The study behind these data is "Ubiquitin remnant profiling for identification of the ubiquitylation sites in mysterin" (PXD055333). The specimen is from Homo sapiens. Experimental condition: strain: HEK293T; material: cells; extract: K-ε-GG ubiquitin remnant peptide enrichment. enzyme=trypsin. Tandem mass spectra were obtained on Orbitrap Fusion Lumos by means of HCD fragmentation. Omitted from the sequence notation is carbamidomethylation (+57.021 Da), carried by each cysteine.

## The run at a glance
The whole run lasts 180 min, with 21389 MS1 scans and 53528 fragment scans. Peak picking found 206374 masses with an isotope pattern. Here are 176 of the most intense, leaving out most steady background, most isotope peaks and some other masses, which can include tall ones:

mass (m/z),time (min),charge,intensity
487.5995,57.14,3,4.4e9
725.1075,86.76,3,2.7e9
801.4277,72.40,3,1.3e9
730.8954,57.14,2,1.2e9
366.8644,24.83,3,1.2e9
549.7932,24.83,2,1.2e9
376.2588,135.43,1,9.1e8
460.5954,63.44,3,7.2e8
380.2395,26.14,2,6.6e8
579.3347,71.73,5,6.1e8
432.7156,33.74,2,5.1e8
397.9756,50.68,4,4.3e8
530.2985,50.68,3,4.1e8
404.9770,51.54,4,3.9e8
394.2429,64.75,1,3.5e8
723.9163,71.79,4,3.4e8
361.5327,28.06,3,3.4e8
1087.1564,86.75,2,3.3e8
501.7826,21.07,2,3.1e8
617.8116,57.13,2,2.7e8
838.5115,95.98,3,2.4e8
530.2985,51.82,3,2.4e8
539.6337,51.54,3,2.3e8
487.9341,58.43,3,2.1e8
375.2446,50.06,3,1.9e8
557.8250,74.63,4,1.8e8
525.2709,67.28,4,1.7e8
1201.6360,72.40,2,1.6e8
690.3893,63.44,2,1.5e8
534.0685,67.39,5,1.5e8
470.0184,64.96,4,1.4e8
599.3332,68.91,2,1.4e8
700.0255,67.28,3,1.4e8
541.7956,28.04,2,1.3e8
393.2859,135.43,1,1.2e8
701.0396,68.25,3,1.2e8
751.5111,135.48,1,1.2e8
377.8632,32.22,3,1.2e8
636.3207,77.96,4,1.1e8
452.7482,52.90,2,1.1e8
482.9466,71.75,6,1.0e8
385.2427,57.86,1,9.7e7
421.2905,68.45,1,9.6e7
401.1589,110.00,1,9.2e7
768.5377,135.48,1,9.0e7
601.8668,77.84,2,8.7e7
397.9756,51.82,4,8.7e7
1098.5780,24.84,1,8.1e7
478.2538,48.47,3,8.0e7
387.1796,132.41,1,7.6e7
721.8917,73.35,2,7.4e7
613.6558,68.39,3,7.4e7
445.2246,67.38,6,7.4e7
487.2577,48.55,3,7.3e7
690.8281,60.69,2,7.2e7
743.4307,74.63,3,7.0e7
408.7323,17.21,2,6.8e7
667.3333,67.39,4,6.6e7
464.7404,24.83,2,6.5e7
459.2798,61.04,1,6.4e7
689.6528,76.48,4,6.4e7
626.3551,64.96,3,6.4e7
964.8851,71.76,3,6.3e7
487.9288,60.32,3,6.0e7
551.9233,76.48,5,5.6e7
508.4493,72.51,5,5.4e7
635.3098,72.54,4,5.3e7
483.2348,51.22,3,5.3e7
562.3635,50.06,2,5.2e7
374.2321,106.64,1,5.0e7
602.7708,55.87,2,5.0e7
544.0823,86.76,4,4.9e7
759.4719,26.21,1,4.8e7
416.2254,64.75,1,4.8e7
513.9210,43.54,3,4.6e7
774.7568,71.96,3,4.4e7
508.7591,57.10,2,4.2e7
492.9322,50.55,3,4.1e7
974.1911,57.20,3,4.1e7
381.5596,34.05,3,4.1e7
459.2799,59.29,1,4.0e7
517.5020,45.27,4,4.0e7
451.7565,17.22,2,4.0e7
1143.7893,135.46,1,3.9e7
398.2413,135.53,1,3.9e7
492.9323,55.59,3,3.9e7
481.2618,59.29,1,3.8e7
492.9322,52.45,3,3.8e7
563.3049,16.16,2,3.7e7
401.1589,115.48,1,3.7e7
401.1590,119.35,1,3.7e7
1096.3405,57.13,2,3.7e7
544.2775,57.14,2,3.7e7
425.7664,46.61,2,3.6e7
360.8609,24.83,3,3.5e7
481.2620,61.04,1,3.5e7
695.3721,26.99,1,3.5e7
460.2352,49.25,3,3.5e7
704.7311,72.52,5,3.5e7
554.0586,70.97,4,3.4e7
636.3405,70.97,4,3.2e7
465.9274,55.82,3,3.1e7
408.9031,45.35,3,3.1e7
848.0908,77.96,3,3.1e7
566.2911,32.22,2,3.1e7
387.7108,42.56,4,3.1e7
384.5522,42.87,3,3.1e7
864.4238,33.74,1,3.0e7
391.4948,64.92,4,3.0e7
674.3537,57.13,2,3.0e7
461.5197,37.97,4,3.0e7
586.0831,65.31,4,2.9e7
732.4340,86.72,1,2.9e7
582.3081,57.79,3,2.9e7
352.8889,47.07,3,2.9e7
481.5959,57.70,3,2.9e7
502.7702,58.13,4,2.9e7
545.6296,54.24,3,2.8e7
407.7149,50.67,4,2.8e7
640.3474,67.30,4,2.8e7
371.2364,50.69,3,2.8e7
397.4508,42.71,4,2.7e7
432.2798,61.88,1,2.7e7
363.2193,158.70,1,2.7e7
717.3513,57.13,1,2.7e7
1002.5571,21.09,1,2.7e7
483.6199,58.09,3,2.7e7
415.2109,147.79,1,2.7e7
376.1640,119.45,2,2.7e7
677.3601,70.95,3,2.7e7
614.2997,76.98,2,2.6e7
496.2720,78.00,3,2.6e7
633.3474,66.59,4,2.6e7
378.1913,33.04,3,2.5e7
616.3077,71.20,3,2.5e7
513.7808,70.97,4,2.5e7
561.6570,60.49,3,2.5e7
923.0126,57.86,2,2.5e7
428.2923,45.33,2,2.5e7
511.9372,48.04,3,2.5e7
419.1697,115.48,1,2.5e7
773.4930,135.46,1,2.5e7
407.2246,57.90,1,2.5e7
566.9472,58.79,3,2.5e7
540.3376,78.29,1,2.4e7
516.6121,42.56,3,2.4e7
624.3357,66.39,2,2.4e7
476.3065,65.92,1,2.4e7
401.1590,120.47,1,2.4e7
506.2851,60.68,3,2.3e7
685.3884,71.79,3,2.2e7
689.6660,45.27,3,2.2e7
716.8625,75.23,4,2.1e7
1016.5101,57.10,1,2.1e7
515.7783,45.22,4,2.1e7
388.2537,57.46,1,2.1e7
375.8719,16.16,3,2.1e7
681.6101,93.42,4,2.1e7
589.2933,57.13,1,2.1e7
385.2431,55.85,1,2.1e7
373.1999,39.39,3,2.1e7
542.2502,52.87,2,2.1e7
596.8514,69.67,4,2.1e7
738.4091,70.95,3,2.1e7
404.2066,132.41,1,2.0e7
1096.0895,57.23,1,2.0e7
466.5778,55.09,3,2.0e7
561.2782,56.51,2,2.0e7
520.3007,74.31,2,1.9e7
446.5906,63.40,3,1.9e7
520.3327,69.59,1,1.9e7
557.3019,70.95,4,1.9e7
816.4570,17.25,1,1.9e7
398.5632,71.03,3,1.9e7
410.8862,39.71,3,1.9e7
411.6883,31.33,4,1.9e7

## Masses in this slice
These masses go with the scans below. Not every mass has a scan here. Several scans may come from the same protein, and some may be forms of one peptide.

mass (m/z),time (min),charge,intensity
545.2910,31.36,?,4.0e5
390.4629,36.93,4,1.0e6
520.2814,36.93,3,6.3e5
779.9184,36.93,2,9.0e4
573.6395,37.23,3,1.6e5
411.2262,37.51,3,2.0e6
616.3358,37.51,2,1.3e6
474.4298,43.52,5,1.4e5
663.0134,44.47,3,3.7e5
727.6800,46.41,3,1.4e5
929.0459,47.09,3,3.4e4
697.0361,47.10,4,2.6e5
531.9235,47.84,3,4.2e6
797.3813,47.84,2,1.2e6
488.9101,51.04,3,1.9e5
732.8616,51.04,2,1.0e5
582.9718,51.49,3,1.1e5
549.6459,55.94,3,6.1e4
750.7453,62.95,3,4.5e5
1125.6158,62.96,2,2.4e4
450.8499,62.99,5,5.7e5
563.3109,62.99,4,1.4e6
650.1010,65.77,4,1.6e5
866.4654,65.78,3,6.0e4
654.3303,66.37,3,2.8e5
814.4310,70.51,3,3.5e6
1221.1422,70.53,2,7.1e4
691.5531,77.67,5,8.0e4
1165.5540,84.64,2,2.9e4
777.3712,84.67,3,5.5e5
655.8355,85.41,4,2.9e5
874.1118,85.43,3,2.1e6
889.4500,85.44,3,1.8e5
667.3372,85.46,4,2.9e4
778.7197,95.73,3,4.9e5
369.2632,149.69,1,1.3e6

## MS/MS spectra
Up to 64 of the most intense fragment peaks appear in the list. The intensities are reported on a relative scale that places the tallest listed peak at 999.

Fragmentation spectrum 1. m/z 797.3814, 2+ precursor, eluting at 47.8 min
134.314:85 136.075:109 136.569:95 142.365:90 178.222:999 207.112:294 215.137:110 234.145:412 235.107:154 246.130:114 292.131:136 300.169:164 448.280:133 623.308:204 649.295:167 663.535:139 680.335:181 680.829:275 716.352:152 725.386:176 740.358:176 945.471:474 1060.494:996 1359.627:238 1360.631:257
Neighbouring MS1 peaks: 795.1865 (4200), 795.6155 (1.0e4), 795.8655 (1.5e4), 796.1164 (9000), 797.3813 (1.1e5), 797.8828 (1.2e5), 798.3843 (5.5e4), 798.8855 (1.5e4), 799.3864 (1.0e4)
Candidate: YAGK(+114.04)DGYNYTLSK
Confidence in the match: 99%
Ions assigned: 136.075 is Y immonium; 207.112 is a2; 234.145 is y2; 235.107 is b2; 292.131 is b3; 300.169 is internal GK(+114.04); 448.280 is y4; 649.295 is b5; 680.335 is y11^2; 725.386 is y6; 945.471 is y8; 1060.494 is y9; 1360.631 is b11

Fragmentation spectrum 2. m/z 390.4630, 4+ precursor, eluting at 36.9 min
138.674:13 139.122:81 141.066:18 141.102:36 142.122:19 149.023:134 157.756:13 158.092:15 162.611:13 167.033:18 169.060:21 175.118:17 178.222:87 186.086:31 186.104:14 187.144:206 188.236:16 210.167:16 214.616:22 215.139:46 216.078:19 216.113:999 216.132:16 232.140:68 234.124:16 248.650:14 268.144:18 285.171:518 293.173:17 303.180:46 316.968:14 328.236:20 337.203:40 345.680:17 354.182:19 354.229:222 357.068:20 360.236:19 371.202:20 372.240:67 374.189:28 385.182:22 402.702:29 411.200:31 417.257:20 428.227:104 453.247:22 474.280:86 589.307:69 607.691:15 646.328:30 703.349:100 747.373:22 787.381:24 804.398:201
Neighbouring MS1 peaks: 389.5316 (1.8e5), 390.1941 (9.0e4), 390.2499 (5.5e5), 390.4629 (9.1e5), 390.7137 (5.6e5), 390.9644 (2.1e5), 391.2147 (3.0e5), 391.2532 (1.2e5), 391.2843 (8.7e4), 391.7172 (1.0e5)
Candidate: ANK(+114.04)ITITNDK(+114.04)GR
Confidence in the match: 90%
Ions assigned: 158.092 is a2; 169.060 is b2-NH3; 175.118 is y1; 186.086 is b2; 214.616 is b3^2; 232.140 is y2; 402.702 is y6^2; 411.200 is b3-NH3; 428.227 is b3; 474.280 is y3; 589.307 is y4; 703.349 is y5; 787.381 is y6-NH3; 804.398 is y6

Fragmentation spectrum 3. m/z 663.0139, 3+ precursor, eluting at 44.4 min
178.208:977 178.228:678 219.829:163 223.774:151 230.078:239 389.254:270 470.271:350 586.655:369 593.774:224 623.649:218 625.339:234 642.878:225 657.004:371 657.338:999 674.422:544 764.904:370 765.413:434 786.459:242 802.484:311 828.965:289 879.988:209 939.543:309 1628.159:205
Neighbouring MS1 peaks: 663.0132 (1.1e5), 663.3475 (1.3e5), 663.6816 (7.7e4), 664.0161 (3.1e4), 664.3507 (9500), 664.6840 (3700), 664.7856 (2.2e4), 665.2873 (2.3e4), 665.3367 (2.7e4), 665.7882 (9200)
Candidate: NDTKEDVFVHQTAIK(+114.04)K
Confidence in the match: 55%
Close rivals: NDTKEDVFVHQTAIKK(+114.04) (45%)
The site of the modification is ambiguous.
Ions assigned for the leading candidate: 230.078 is b2; 389.254 is y2; 470.271 is y7^2; 642.878 is y10^2; 657.004 is p-H2O^3; 657.338 is p-NH3^3; 674.422 is y5; 764.904 is y12^2; 765.413 is y12^2 13C; 802.484 is y6; 828.965 is y13^2; 939.543 is y7

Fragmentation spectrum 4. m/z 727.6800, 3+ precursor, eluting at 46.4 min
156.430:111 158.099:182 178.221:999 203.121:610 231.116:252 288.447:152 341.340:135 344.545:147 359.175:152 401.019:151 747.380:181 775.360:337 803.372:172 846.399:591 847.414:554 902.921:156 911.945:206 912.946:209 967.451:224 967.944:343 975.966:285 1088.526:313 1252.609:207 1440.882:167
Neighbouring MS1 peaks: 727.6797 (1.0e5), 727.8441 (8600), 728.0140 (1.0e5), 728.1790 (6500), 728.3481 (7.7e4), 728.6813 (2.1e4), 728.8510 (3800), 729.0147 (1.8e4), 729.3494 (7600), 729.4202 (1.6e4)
Candidate: not identified

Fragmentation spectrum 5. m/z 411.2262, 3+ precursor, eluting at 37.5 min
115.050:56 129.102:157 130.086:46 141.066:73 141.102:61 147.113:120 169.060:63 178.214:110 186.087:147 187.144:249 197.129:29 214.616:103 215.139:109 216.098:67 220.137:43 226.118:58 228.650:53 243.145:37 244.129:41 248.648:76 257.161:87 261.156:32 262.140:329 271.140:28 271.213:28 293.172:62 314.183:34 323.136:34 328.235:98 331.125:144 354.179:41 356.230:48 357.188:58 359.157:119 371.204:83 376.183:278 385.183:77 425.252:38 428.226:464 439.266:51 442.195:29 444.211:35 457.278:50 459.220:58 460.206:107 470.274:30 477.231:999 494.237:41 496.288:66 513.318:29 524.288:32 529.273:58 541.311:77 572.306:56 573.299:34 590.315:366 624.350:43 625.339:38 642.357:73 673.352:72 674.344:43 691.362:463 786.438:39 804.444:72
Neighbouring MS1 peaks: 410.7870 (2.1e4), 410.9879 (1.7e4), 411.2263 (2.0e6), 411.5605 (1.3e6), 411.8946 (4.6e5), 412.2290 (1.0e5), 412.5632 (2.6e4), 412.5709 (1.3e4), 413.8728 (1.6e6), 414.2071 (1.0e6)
Against scan 2, this peptide measures about 327.17 Da lighter. The peaks in common include that scan's b2, b3 and b3^2. Shifted by that mass: scan 2's y3 to 147.113 (y1 here), y4 to 262.140 (y2 here), y5 to 376.183 (y3 here), y6 to 477.231 (y4 here).
Candidate: ANK(+114.04)ITITNDK
Confidence in the match: 99%
Ions assigned: 129.102 is y1-H2O; 130.086 is y1-NH3; 147.113 is y1; 169.060 is b2-NH3; 186.087 is b2; 187.144 is internal IT-CO; 197.129 is internal IT-H2O; 214.616 is b3^2; 215.139 is internal IT; 216.098 is internal TN; 244.129 is y2-H2O; 262.140 is y2; 328.235 is internal K(+114.04)I-CO; 331.125 is internal TND; 356.230 is internal K(+114.04)I; 357.188 is internal NK(+114.04); 359.157 is y3-NH3; 376.183 is y3; 428.226 is b3; 439.266 is internal K(+114.04)IT-H2O; 444.211 is internal ITND; 457.278 is internal K(+114.04)IT; 459.220 is y4-H2O; 460.206 is y4-NH3; 470.274 is internal NK(+114.04)I; 477.231 is y4; 513.318 is a4; 524.288 is b4-NH3; 541.311 is b4; 572.306 is y5-H2O; 590.315 is y5; 624.350 is b5-H2O; 642.357 is b5; 673.352 is y6-H2O; 691.362 is y6; 786.438 is y7-H2O; 804.444 is y7

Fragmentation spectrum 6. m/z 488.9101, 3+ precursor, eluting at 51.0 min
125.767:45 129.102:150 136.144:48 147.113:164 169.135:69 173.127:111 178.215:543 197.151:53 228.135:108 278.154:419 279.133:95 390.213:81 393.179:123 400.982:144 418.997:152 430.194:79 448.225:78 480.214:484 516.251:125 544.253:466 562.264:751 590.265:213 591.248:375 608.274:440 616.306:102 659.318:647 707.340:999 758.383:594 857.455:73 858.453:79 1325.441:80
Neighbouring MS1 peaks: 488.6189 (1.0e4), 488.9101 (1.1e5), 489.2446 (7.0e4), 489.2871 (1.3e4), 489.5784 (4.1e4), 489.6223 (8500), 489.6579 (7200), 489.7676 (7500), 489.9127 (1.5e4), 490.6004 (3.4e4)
Candidate: K(+114.04)FGDPVVQSDMK
Confidence in the match: 99%
Ions assigned: 129.102 is y1-H2O; 147.113 is y1; 228.135 is internal VQ; 278.154 is y2; 390.213 is b2; 393.179 is y3; 430.194 is internal VQSD; 480.214 is y4; 544.253 is b4-H2O; 562.264 is b4; 590.265 is y5-H2O; 591.248 is y5-NH3; 608.274 is y5; 659.318 is b5; 707.340 is y6; 758.383 is b6; 857.455 is b7; 858.453 is b7 13C

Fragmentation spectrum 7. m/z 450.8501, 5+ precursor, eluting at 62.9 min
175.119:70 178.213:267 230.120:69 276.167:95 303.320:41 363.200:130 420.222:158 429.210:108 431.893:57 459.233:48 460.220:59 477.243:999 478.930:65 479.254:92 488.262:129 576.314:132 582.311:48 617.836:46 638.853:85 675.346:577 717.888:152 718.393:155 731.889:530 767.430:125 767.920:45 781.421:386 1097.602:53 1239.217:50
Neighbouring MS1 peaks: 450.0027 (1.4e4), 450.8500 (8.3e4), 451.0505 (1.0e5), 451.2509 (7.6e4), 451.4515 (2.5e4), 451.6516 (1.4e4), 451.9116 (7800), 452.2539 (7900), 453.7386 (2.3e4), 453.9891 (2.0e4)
Candidate: DAK(+114.04)LDKAQIHDLVLVGGSTR
Confidence in the match: 90%
Close rivals: DAKLDK(+114.04)AQIHDLVLVGGSTR (10%)
The site of the modification is ambiguous.
Ions assigned for the leading candidate: 175.119 is y1; 230.120 is y5-H2O^2; 276.167 is y2; 363.200 is y3; 420.222 is y4; 429.210 is b3; 459.233 is y5-H2O; 460.220 is y5-NH3; 477.243 is y5; 488.262 is b12^3; 576.314 is y6; 617.836 is b10^2; 675.346 is b11^2; 731.889 is b12^2; 781.421 is b13^2; 1097.602 is b9

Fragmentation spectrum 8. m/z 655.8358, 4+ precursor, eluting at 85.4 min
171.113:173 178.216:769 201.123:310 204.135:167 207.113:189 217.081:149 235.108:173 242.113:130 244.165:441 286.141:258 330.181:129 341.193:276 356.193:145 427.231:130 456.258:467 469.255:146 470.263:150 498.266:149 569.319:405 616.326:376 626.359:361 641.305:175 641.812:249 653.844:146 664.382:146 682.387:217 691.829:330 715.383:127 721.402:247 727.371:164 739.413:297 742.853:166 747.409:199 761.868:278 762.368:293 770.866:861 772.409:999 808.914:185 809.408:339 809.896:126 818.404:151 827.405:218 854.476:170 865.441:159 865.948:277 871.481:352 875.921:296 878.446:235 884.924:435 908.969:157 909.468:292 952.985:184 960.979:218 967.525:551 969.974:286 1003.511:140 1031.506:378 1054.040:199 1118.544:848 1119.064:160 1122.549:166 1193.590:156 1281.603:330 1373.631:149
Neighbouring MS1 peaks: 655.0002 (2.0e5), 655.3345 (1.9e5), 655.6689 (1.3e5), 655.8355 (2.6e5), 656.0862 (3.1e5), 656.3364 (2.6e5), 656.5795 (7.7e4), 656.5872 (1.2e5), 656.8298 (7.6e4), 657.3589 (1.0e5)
Candidate: (+42.01)-AK(+114.04)AAAIGIDLGTTYSCVGVFQHGK
Confidence in the match: 99%
Ions assigned: 171.113 is internal IG; 204.135 is y2; 286.141 is internal GID; 341.193 is y3; 356.193 is b2; 427.231 is b3; 456.258 is internal K(+114.04)AAA; 469.255 is y4; 498.266 is b4; 569.319 is b11^2; 616.326 is y5; 641.305 is y11^2; 641.812 is y11^2 13C; 664.382 is b6-H2O; 682.387 is b6; 691.829 is y12^2; 715.383 is y6; 721.402 is b7-H2O; 739.413 is b7; 761.868 is y14-H2O^2; 762.368 is y14-H2O^2 13C; 770.866 is y14^2; 772.409 is y7; 818.404 is y15-H2O^2; 827.405 is y15^2; 871.481 is y8; 875.921 is y16-H2O^2; 884.924 is y16^2; 960.979 is y18-H2O^2; 967.525 is b9; 969.974 is y18^2; 1031.506 is y9; 1118.544 is y10; 1281.603 is y11

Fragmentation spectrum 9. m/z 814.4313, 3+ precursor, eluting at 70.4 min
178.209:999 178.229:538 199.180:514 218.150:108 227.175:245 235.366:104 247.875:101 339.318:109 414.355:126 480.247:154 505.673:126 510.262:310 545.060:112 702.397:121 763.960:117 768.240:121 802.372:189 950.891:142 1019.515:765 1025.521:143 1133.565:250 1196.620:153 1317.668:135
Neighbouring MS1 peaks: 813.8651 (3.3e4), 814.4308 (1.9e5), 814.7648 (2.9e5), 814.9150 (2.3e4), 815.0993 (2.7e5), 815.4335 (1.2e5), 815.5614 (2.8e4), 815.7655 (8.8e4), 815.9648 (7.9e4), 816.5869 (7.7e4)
Candidate: LIGDAAK(+114.04)NQVALNPQNTVFDAK
Confidence in the match: 90%
Ions assigned: 199.180 is a2; 218.150 is y2; 227.175 is b2; 480.247 is y4; 510.262 is y9^2; 1019.515 is y9; 1025.521 is b9; 1133.565 is y10; 1317.668 is y12

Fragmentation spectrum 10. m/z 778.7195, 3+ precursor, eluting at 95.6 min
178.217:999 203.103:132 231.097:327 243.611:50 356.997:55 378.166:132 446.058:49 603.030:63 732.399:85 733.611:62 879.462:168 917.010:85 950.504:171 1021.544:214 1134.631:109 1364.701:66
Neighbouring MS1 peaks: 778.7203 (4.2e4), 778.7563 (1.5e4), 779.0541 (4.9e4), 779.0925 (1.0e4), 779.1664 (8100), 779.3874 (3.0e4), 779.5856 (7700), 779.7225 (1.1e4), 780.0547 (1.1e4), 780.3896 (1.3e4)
Candidate: TEFLSFMNTELAAFTK(+114.04)NQK
Confidence in the match: 90%
Ions assigned: 203.103 is a2; 231.097 is b2; 378.166 is b3; 732.399 is y5; 879.462 is y6; 950.504 is y7; 1021.544 is y8; 1134.631 is y9; 1364.701 is y11

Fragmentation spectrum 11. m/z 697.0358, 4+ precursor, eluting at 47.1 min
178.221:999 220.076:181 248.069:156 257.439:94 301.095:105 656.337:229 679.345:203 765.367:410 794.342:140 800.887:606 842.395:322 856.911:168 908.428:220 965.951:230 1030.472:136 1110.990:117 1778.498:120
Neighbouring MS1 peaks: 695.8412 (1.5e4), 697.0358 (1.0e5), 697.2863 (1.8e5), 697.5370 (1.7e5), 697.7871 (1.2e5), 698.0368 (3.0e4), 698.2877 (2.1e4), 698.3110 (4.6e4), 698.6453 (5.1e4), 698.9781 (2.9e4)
Candidate: CSASCCEDSQASMK(+114.04)QVHQCIER
Confidence in the match: 90%
Ions assigned: 220.076 is a2; 248.069 is b2; 301.095 is b3-H2O; 656.337 is y9^2; 765.367 is y11^2; 800.887 is y12^2; 842.395 is y6; 908.428 is y14^2; 965.951 is y15^2; 1030.472 is y16^2

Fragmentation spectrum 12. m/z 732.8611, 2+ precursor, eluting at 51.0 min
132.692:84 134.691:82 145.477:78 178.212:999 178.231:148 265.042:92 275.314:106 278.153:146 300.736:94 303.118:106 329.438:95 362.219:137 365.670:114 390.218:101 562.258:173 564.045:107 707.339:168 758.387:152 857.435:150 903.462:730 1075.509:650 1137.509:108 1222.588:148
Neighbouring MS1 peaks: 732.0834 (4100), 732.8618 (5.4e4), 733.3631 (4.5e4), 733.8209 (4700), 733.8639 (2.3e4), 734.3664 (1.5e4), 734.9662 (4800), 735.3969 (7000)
Same neutral mass as scan 6, at another charge and at about the same time. Shared peaks include that scan's b2, b4, b6, y2 and y6.
Candidate: K(+114.04)FGDPVVQSDMK
Confidence in the match: 99%
Ions assigned: 278.153 is y2; 362.219 is a2; 390.218 is b2; 562.258 is b4; 707.339 is y6; 758.387 is b6; 857.435 is b7; 903.462 is y8; 1075.509 is y10; 1222.588 is y11

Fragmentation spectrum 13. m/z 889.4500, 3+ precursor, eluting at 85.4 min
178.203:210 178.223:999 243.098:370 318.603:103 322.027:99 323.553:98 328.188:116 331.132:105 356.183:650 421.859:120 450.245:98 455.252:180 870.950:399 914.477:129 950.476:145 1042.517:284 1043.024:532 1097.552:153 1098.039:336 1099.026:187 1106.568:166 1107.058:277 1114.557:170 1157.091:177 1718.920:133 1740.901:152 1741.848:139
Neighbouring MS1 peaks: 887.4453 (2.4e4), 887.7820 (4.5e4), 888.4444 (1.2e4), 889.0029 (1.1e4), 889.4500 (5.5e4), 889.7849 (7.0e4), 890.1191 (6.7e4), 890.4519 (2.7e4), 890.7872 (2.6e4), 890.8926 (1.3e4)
Candidate: (+42.01)-AELVQGQSAPVGMK(+114.04)AEGFVDALHR
Confidence in the match: 90%
Ions assigned: 243.098 is b2; 328.188 is a3; 356.183 is b3; 455.252 is b4; 870.950 is y15^2; 914.477 is y8; 1042.517 is y19^2; 1043.024 is y19^2 13C; 1097.552 is y10-NH3; 1098.039 is y20-NH3^2; 1106.568 is y20^2; 1114.557 is y10; 1740.901 is y15

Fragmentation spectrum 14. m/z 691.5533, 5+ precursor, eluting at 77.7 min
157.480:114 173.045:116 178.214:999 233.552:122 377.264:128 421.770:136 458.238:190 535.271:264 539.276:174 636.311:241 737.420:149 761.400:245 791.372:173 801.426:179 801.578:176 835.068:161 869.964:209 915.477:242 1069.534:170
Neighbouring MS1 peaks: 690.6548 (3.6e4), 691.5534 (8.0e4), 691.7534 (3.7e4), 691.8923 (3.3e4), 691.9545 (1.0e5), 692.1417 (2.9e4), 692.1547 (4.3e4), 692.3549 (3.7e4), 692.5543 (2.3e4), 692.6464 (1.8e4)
Candidate: RK(+114.04)ELEQVCNPIISGLYQGAGGPGPGGFGAQGPK
Confidence in the match: 60%
Ions assigned: 458.238 is y10^2; 535.271 is y12^2; 636.311 is b9^2; 761.400 is y8; 869.964 is b14^2; 915.477 is y10; 1069.534 is y12

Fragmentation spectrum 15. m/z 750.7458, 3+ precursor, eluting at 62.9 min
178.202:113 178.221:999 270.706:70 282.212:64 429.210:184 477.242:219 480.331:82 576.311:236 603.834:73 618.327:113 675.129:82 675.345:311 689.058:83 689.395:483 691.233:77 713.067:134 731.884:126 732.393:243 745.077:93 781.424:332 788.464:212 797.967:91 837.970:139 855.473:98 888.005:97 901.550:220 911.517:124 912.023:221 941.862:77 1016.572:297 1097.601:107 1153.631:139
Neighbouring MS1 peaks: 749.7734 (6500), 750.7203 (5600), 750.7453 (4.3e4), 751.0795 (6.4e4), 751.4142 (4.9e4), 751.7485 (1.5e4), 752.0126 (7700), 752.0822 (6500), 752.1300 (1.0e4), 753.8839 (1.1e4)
The same neutral mass as scan 7, in a different charge state and at about the same time. Shared peaks include that scan's b3, b9, b11^2, b12^2, b13^2, y5 and y6.
Candidate: DAK(+114.04)LDKAQIHDLVLVGGSTR
Confidence in the match: 90%
Ions assigned: 429.210 is b3; 477.242 is y5; 576.311 is y6; 675.345 is b11^2; 689.395 is y7; 731.884 is b12^2; 745.077 is p-NH3^3; 781.424 is b13^2; 788.464 is y8; 837.970 is b14^2; 901.550 is y9; 911.517 is y17^2; 912.023 is y17^2 13C; 1016.572 is y10; 1097.601 is b9; 1153.631 is y11

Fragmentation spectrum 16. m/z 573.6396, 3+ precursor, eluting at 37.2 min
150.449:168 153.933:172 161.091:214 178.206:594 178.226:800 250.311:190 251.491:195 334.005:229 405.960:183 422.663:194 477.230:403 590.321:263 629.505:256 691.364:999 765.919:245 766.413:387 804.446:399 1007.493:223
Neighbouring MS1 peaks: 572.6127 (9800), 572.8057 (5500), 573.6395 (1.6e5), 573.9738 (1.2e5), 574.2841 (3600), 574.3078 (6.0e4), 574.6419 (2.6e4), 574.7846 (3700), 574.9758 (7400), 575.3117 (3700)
Candidate: STGK(+114.04)ANK(+114.04)ITITNDK
Confidence in the match: 35%
Ions assigned: 161.091 is a2; 477.230 is y4; 590.321 is y5; 691.364 is y6; 765.919 is y12^2; 804.446 is y7

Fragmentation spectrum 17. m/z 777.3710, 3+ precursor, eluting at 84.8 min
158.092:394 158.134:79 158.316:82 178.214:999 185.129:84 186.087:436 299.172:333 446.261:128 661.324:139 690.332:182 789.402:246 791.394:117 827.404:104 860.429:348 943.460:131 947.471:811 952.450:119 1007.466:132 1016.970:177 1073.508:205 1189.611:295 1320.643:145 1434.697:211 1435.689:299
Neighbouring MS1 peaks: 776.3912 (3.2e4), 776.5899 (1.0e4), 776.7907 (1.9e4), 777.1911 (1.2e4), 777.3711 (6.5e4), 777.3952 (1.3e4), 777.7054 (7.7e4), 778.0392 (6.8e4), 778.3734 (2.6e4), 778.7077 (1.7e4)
Candidate: NALESYAFNMK(+114.04)SAVEDEGLK
Confidence in the match: 99%
Ions assigned: 158.092 is a2; 185.129 is internal AL; 186.087 is b2; 299.172 is b3; 446.261 is y4; 690.332 is y6; 789.402 is y7; 791.394 is y13^2; 860.429 is y8; 947.471 is y9; 1007.466 is b17^2; 1189.611 is y10; 1320.643 is y11; 1434.697 is y12; 1435.689 is y12 13C

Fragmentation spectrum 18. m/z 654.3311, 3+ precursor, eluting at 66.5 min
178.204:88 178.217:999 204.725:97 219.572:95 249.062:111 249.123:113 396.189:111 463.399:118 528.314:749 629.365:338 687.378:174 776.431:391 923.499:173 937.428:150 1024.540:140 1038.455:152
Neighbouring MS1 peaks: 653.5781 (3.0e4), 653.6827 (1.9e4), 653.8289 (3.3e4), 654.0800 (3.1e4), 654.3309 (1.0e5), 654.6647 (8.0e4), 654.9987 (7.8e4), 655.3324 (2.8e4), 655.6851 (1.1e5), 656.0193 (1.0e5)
Candidate: STNK(+114.04)GTAYTFFTPGNLK
Confidence in the match: 90%
Ions assigned: 249.123 is internal TF; 396.189 is internal TFF; 528.314 is y5; 629.365 is y6; 776.431 is y7; 923.499 is y8; 937.428 is b8; 1024.540 is y9

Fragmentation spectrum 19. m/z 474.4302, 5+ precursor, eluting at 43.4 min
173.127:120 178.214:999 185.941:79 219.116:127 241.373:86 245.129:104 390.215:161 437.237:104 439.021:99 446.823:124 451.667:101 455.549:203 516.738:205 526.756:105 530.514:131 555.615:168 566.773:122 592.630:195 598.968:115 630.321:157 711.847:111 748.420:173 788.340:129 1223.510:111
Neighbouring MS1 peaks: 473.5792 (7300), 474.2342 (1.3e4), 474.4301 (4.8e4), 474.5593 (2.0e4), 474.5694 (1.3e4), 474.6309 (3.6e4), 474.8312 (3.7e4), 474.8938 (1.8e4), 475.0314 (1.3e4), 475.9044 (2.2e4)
Candidate: M(+15.99)VQEAEK(+114.04)YKAEDEVQRER
Confidence in the match: 60%
Ions assigned: 219.116 is a2; 555.615 is y12^3; 630.321 is y10^2; 711.847 is y11^2

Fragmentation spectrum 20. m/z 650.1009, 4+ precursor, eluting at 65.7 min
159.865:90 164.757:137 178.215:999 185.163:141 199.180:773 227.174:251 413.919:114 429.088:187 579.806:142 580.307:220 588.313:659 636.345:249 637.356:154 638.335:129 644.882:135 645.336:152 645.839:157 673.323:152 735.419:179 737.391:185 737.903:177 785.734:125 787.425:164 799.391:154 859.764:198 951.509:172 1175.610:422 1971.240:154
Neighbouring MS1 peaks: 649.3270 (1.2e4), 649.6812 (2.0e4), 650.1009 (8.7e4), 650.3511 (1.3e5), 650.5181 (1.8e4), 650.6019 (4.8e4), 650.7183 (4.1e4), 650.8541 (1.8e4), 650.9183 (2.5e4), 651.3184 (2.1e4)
Relative to scan 9, the neutral mass is about 156.10 Da heavier. The peaks in common include that scan's b2. Shifted by that mass, divided by the ion's charge: that scan's y4 to 636.345 (y5 here), y9 to 1175.610 (y10 here), y9^2 to 588.313 (y10^2 here).
Candidate: LIGDAAK(+114.04)NQVALNPQNTVFDAKR
Confidence in the match: 90%
Ions assigned: 199.180 is a2; 227.174 is b2; 579.806 is y10-NH3^2; 588.313 is y10^2; 636.345 is y5; 645.336 is y11^2; 645.839 is p-NH3^4; 735.419 is y6; 737.391 is y13^2; 1175.610 is y10

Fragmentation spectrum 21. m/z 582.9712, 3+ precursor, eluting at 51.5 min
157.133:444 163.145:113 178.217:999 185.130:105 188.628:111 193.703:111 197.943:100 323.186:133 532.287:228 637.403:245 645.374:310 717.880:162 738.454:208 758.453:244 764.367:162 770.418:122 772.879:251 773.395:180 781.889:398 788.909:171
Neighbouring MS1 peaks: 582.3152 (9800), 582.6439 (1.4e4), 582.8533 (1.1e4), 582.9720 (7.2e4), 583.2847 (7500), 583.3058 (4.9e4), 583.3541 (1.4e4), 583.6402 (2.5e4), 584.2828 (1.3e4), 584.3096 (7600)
Candidate: AIEK(+114.04)MNGMLLNDRK
Confidence in the match: 90%
Ions assigned: 157.133 is a2; 185.130 is b2; 323.186 is y5^2; 532.287 is y4; 645.374 is y5; 758.453 is y6; 772.879 is y12-H2O^2; 781.889 is y12^2

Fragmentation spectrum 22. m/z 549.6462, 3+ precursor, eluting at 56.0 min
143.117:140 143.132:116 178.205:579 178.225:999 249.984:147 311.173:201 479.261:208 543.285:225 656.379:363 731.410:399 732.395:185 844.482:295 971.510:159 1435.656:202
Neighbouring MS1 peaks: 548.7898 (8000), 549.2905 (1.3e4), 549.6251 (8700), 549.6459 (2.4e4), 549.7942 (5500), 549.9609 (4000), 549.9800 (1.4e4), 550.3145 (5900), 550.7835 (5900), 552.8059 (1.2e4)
Candidate: KSGVGNIFIK(+114.04)NLDK
Confidence in the match: 80%
Close rivals: KSGVGNIFIKNLDK(+114.04) (10%)
The site of the modification is ambiguous.
Ions assigned for the leading candidate: 543.285 is b6; 656.379 is b7; 731.410 is y5; 844.482 is y6

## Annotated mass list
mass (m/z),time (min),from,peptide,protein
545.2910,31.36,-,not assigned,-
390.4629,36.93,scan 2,ANK(+114.04)ITITNDK(+114.04)GR,HSPA1A (or a close relative)
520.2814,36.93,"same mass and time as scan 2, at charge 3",ANK(+114.04)ITITNDK(+114.04)GR,HSPA1A (or a close relative)
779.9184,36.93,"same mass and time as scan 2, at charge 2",ANK(+114.04)ITITNDK(+114.04)GR,HSPA1A (or a close relative)
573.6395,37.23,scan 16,STGK(+114.04)ANK(+114.04)ITITNDK (only a guess),"HSPA1A (or a close relative), if the peptide is right"
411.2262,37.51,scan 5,ANK(+114.04)ITITNDK,HSPA1A (or a close relative)
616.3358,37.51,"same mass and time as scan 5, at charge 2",ANK(+114.04)ITITNDK,HSPA1A (or a close relative)
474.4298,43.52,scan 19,M(+15.99)VQEAEK(+114.04)YKAEDEVQRER (uncertain),"HSPA1A, if the peptide is right"
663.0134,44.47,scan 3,NDTKEDVFVHQTAIK(+114.04)K (site uncertain),YBX1 (or a close relative)
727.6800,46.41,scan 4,not assigned,-
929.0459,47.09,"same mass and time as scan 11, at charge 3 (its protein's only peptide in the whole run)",CSASCCEDSQASMK(+114.04)QVHQCIER,FAM136A (rests on one peptide)
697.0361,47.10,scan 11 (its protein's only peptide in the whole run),CSASCCEDSQASMK(+114.04)QVHQCIER,FAM136A (rests on one peptide)
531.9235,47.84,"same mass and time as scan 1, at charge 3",YAGK(+114.04)DGYNYTLSK,S100A11
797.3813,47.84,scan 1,YAGK(+114.04)DGYNYTLSK,S100A11
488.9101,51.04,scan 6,K(+114.04)FGDPVVQSDMK,HSPA1A
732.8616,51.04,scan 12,K(+114.04)FGDPVVQSDMK,HSPA1A
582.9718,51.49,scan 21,AIEK(+114.04)MNGMLLNDRK,PABPC1 (or a close relative)
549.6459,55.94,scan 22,KSGVGNIFIK(+114.04)NLDK (site uncertain),PABPC1 (or a close relative)
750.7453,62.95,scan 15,DAK(+114.04)LDKAQIHDLVLVGGSTR,HSPA1A
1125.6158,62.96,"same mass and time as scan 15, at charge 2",DAK(+114.04)LDKAQIHDLVLVGGSTR,HSPA1A
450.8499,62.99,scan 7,DAK(+114.04)LDKAQIHDLVLVGGSTR (site uncertain),HSPA1A
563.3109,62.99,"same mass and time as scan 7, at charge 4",DAK(+114.04)LDKAQIHDLVLVGGSTR (site uncertain),HSPA1A
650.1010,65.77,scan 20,LIGDAAK(+114.04)NQVALNPQNTVFDAKR,HSPA1A
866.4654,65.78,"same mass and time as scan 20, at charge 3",LIGDAAK(+114.04)NQVALNPQNTVFDAKR,HSPA1A
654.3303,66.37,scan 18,STNK(+114.04)GTAYTFFTPGNLK,DDX17
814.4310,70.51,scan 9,LIGDAAK(+114.04)NQVALNPQNTVFDAK,HSPA1A
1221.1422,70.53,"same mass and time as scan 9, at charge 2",LIGDAAK(+114.04)NQVALNPQNTVFDAK,HSPA1A
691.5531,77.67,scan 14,RK(+114.04)ELEQVCNPIISGLYQGAGGPGPGGFGAQGPK (uncertain),"HSPA1A, if the peptide is right"
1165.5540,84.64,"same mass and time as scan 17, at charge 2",NALESYAFNMK(+114.04)SAVEDEGLK,HSPA1A
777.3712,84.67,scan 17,NALESYAFNMK(+114.04)SAVEDEGLK,HSPA1A
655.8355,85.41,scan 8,(+42.01)-AK(+114.04)AAAIGIDLGTTYSCVGVFQHGK,HSPA1A
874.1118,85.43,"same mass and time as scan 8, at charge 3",(+42.01)-AK(+114.04)AAAIGIDLGTTYSCVGVFQHGK,HSPA1A
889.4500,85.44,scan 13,(+42.01)-AELVQGQSAPVGMK(+114.04)AEGFVDALHR,FUBP3
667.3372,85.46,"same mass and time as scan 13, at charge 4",(+42.01)-AELVQGQSAPVGMK(+114.04)AEGFVDALHR,FUBP3
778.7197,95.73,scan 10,TEFLSFMNTELAAFTK(+114.04)NQK,S100A11
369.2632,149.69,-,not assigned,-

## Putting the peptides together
- Scans 1 and 10: 2 peptides of Protein S100-A11 (S100A11, P31949). These scans cover residues 24-55 of its 105 residues.
- Scans 2, 5, 6, 7, 8, 9, 12, 15, 17 and 20: 8 peptides of Heat shock 70 kDa protein 1A (HSPA1A, P0DMV8). These scans cover residues 2-25, 50-72, 77-88, 323-342, 498-509 and 540-559 of its 641 residues. 2 of the peptides could also come from a close relative. Scans 14, 16 and 19 may belong here too.
- Scans 21 and 22: 2 peptides of Polyadenylate-binding protein 1 (PABPC1, P11940). These scans cover residues 95-108 and 154-167 of its 636 residues. Each could also come from a close relative.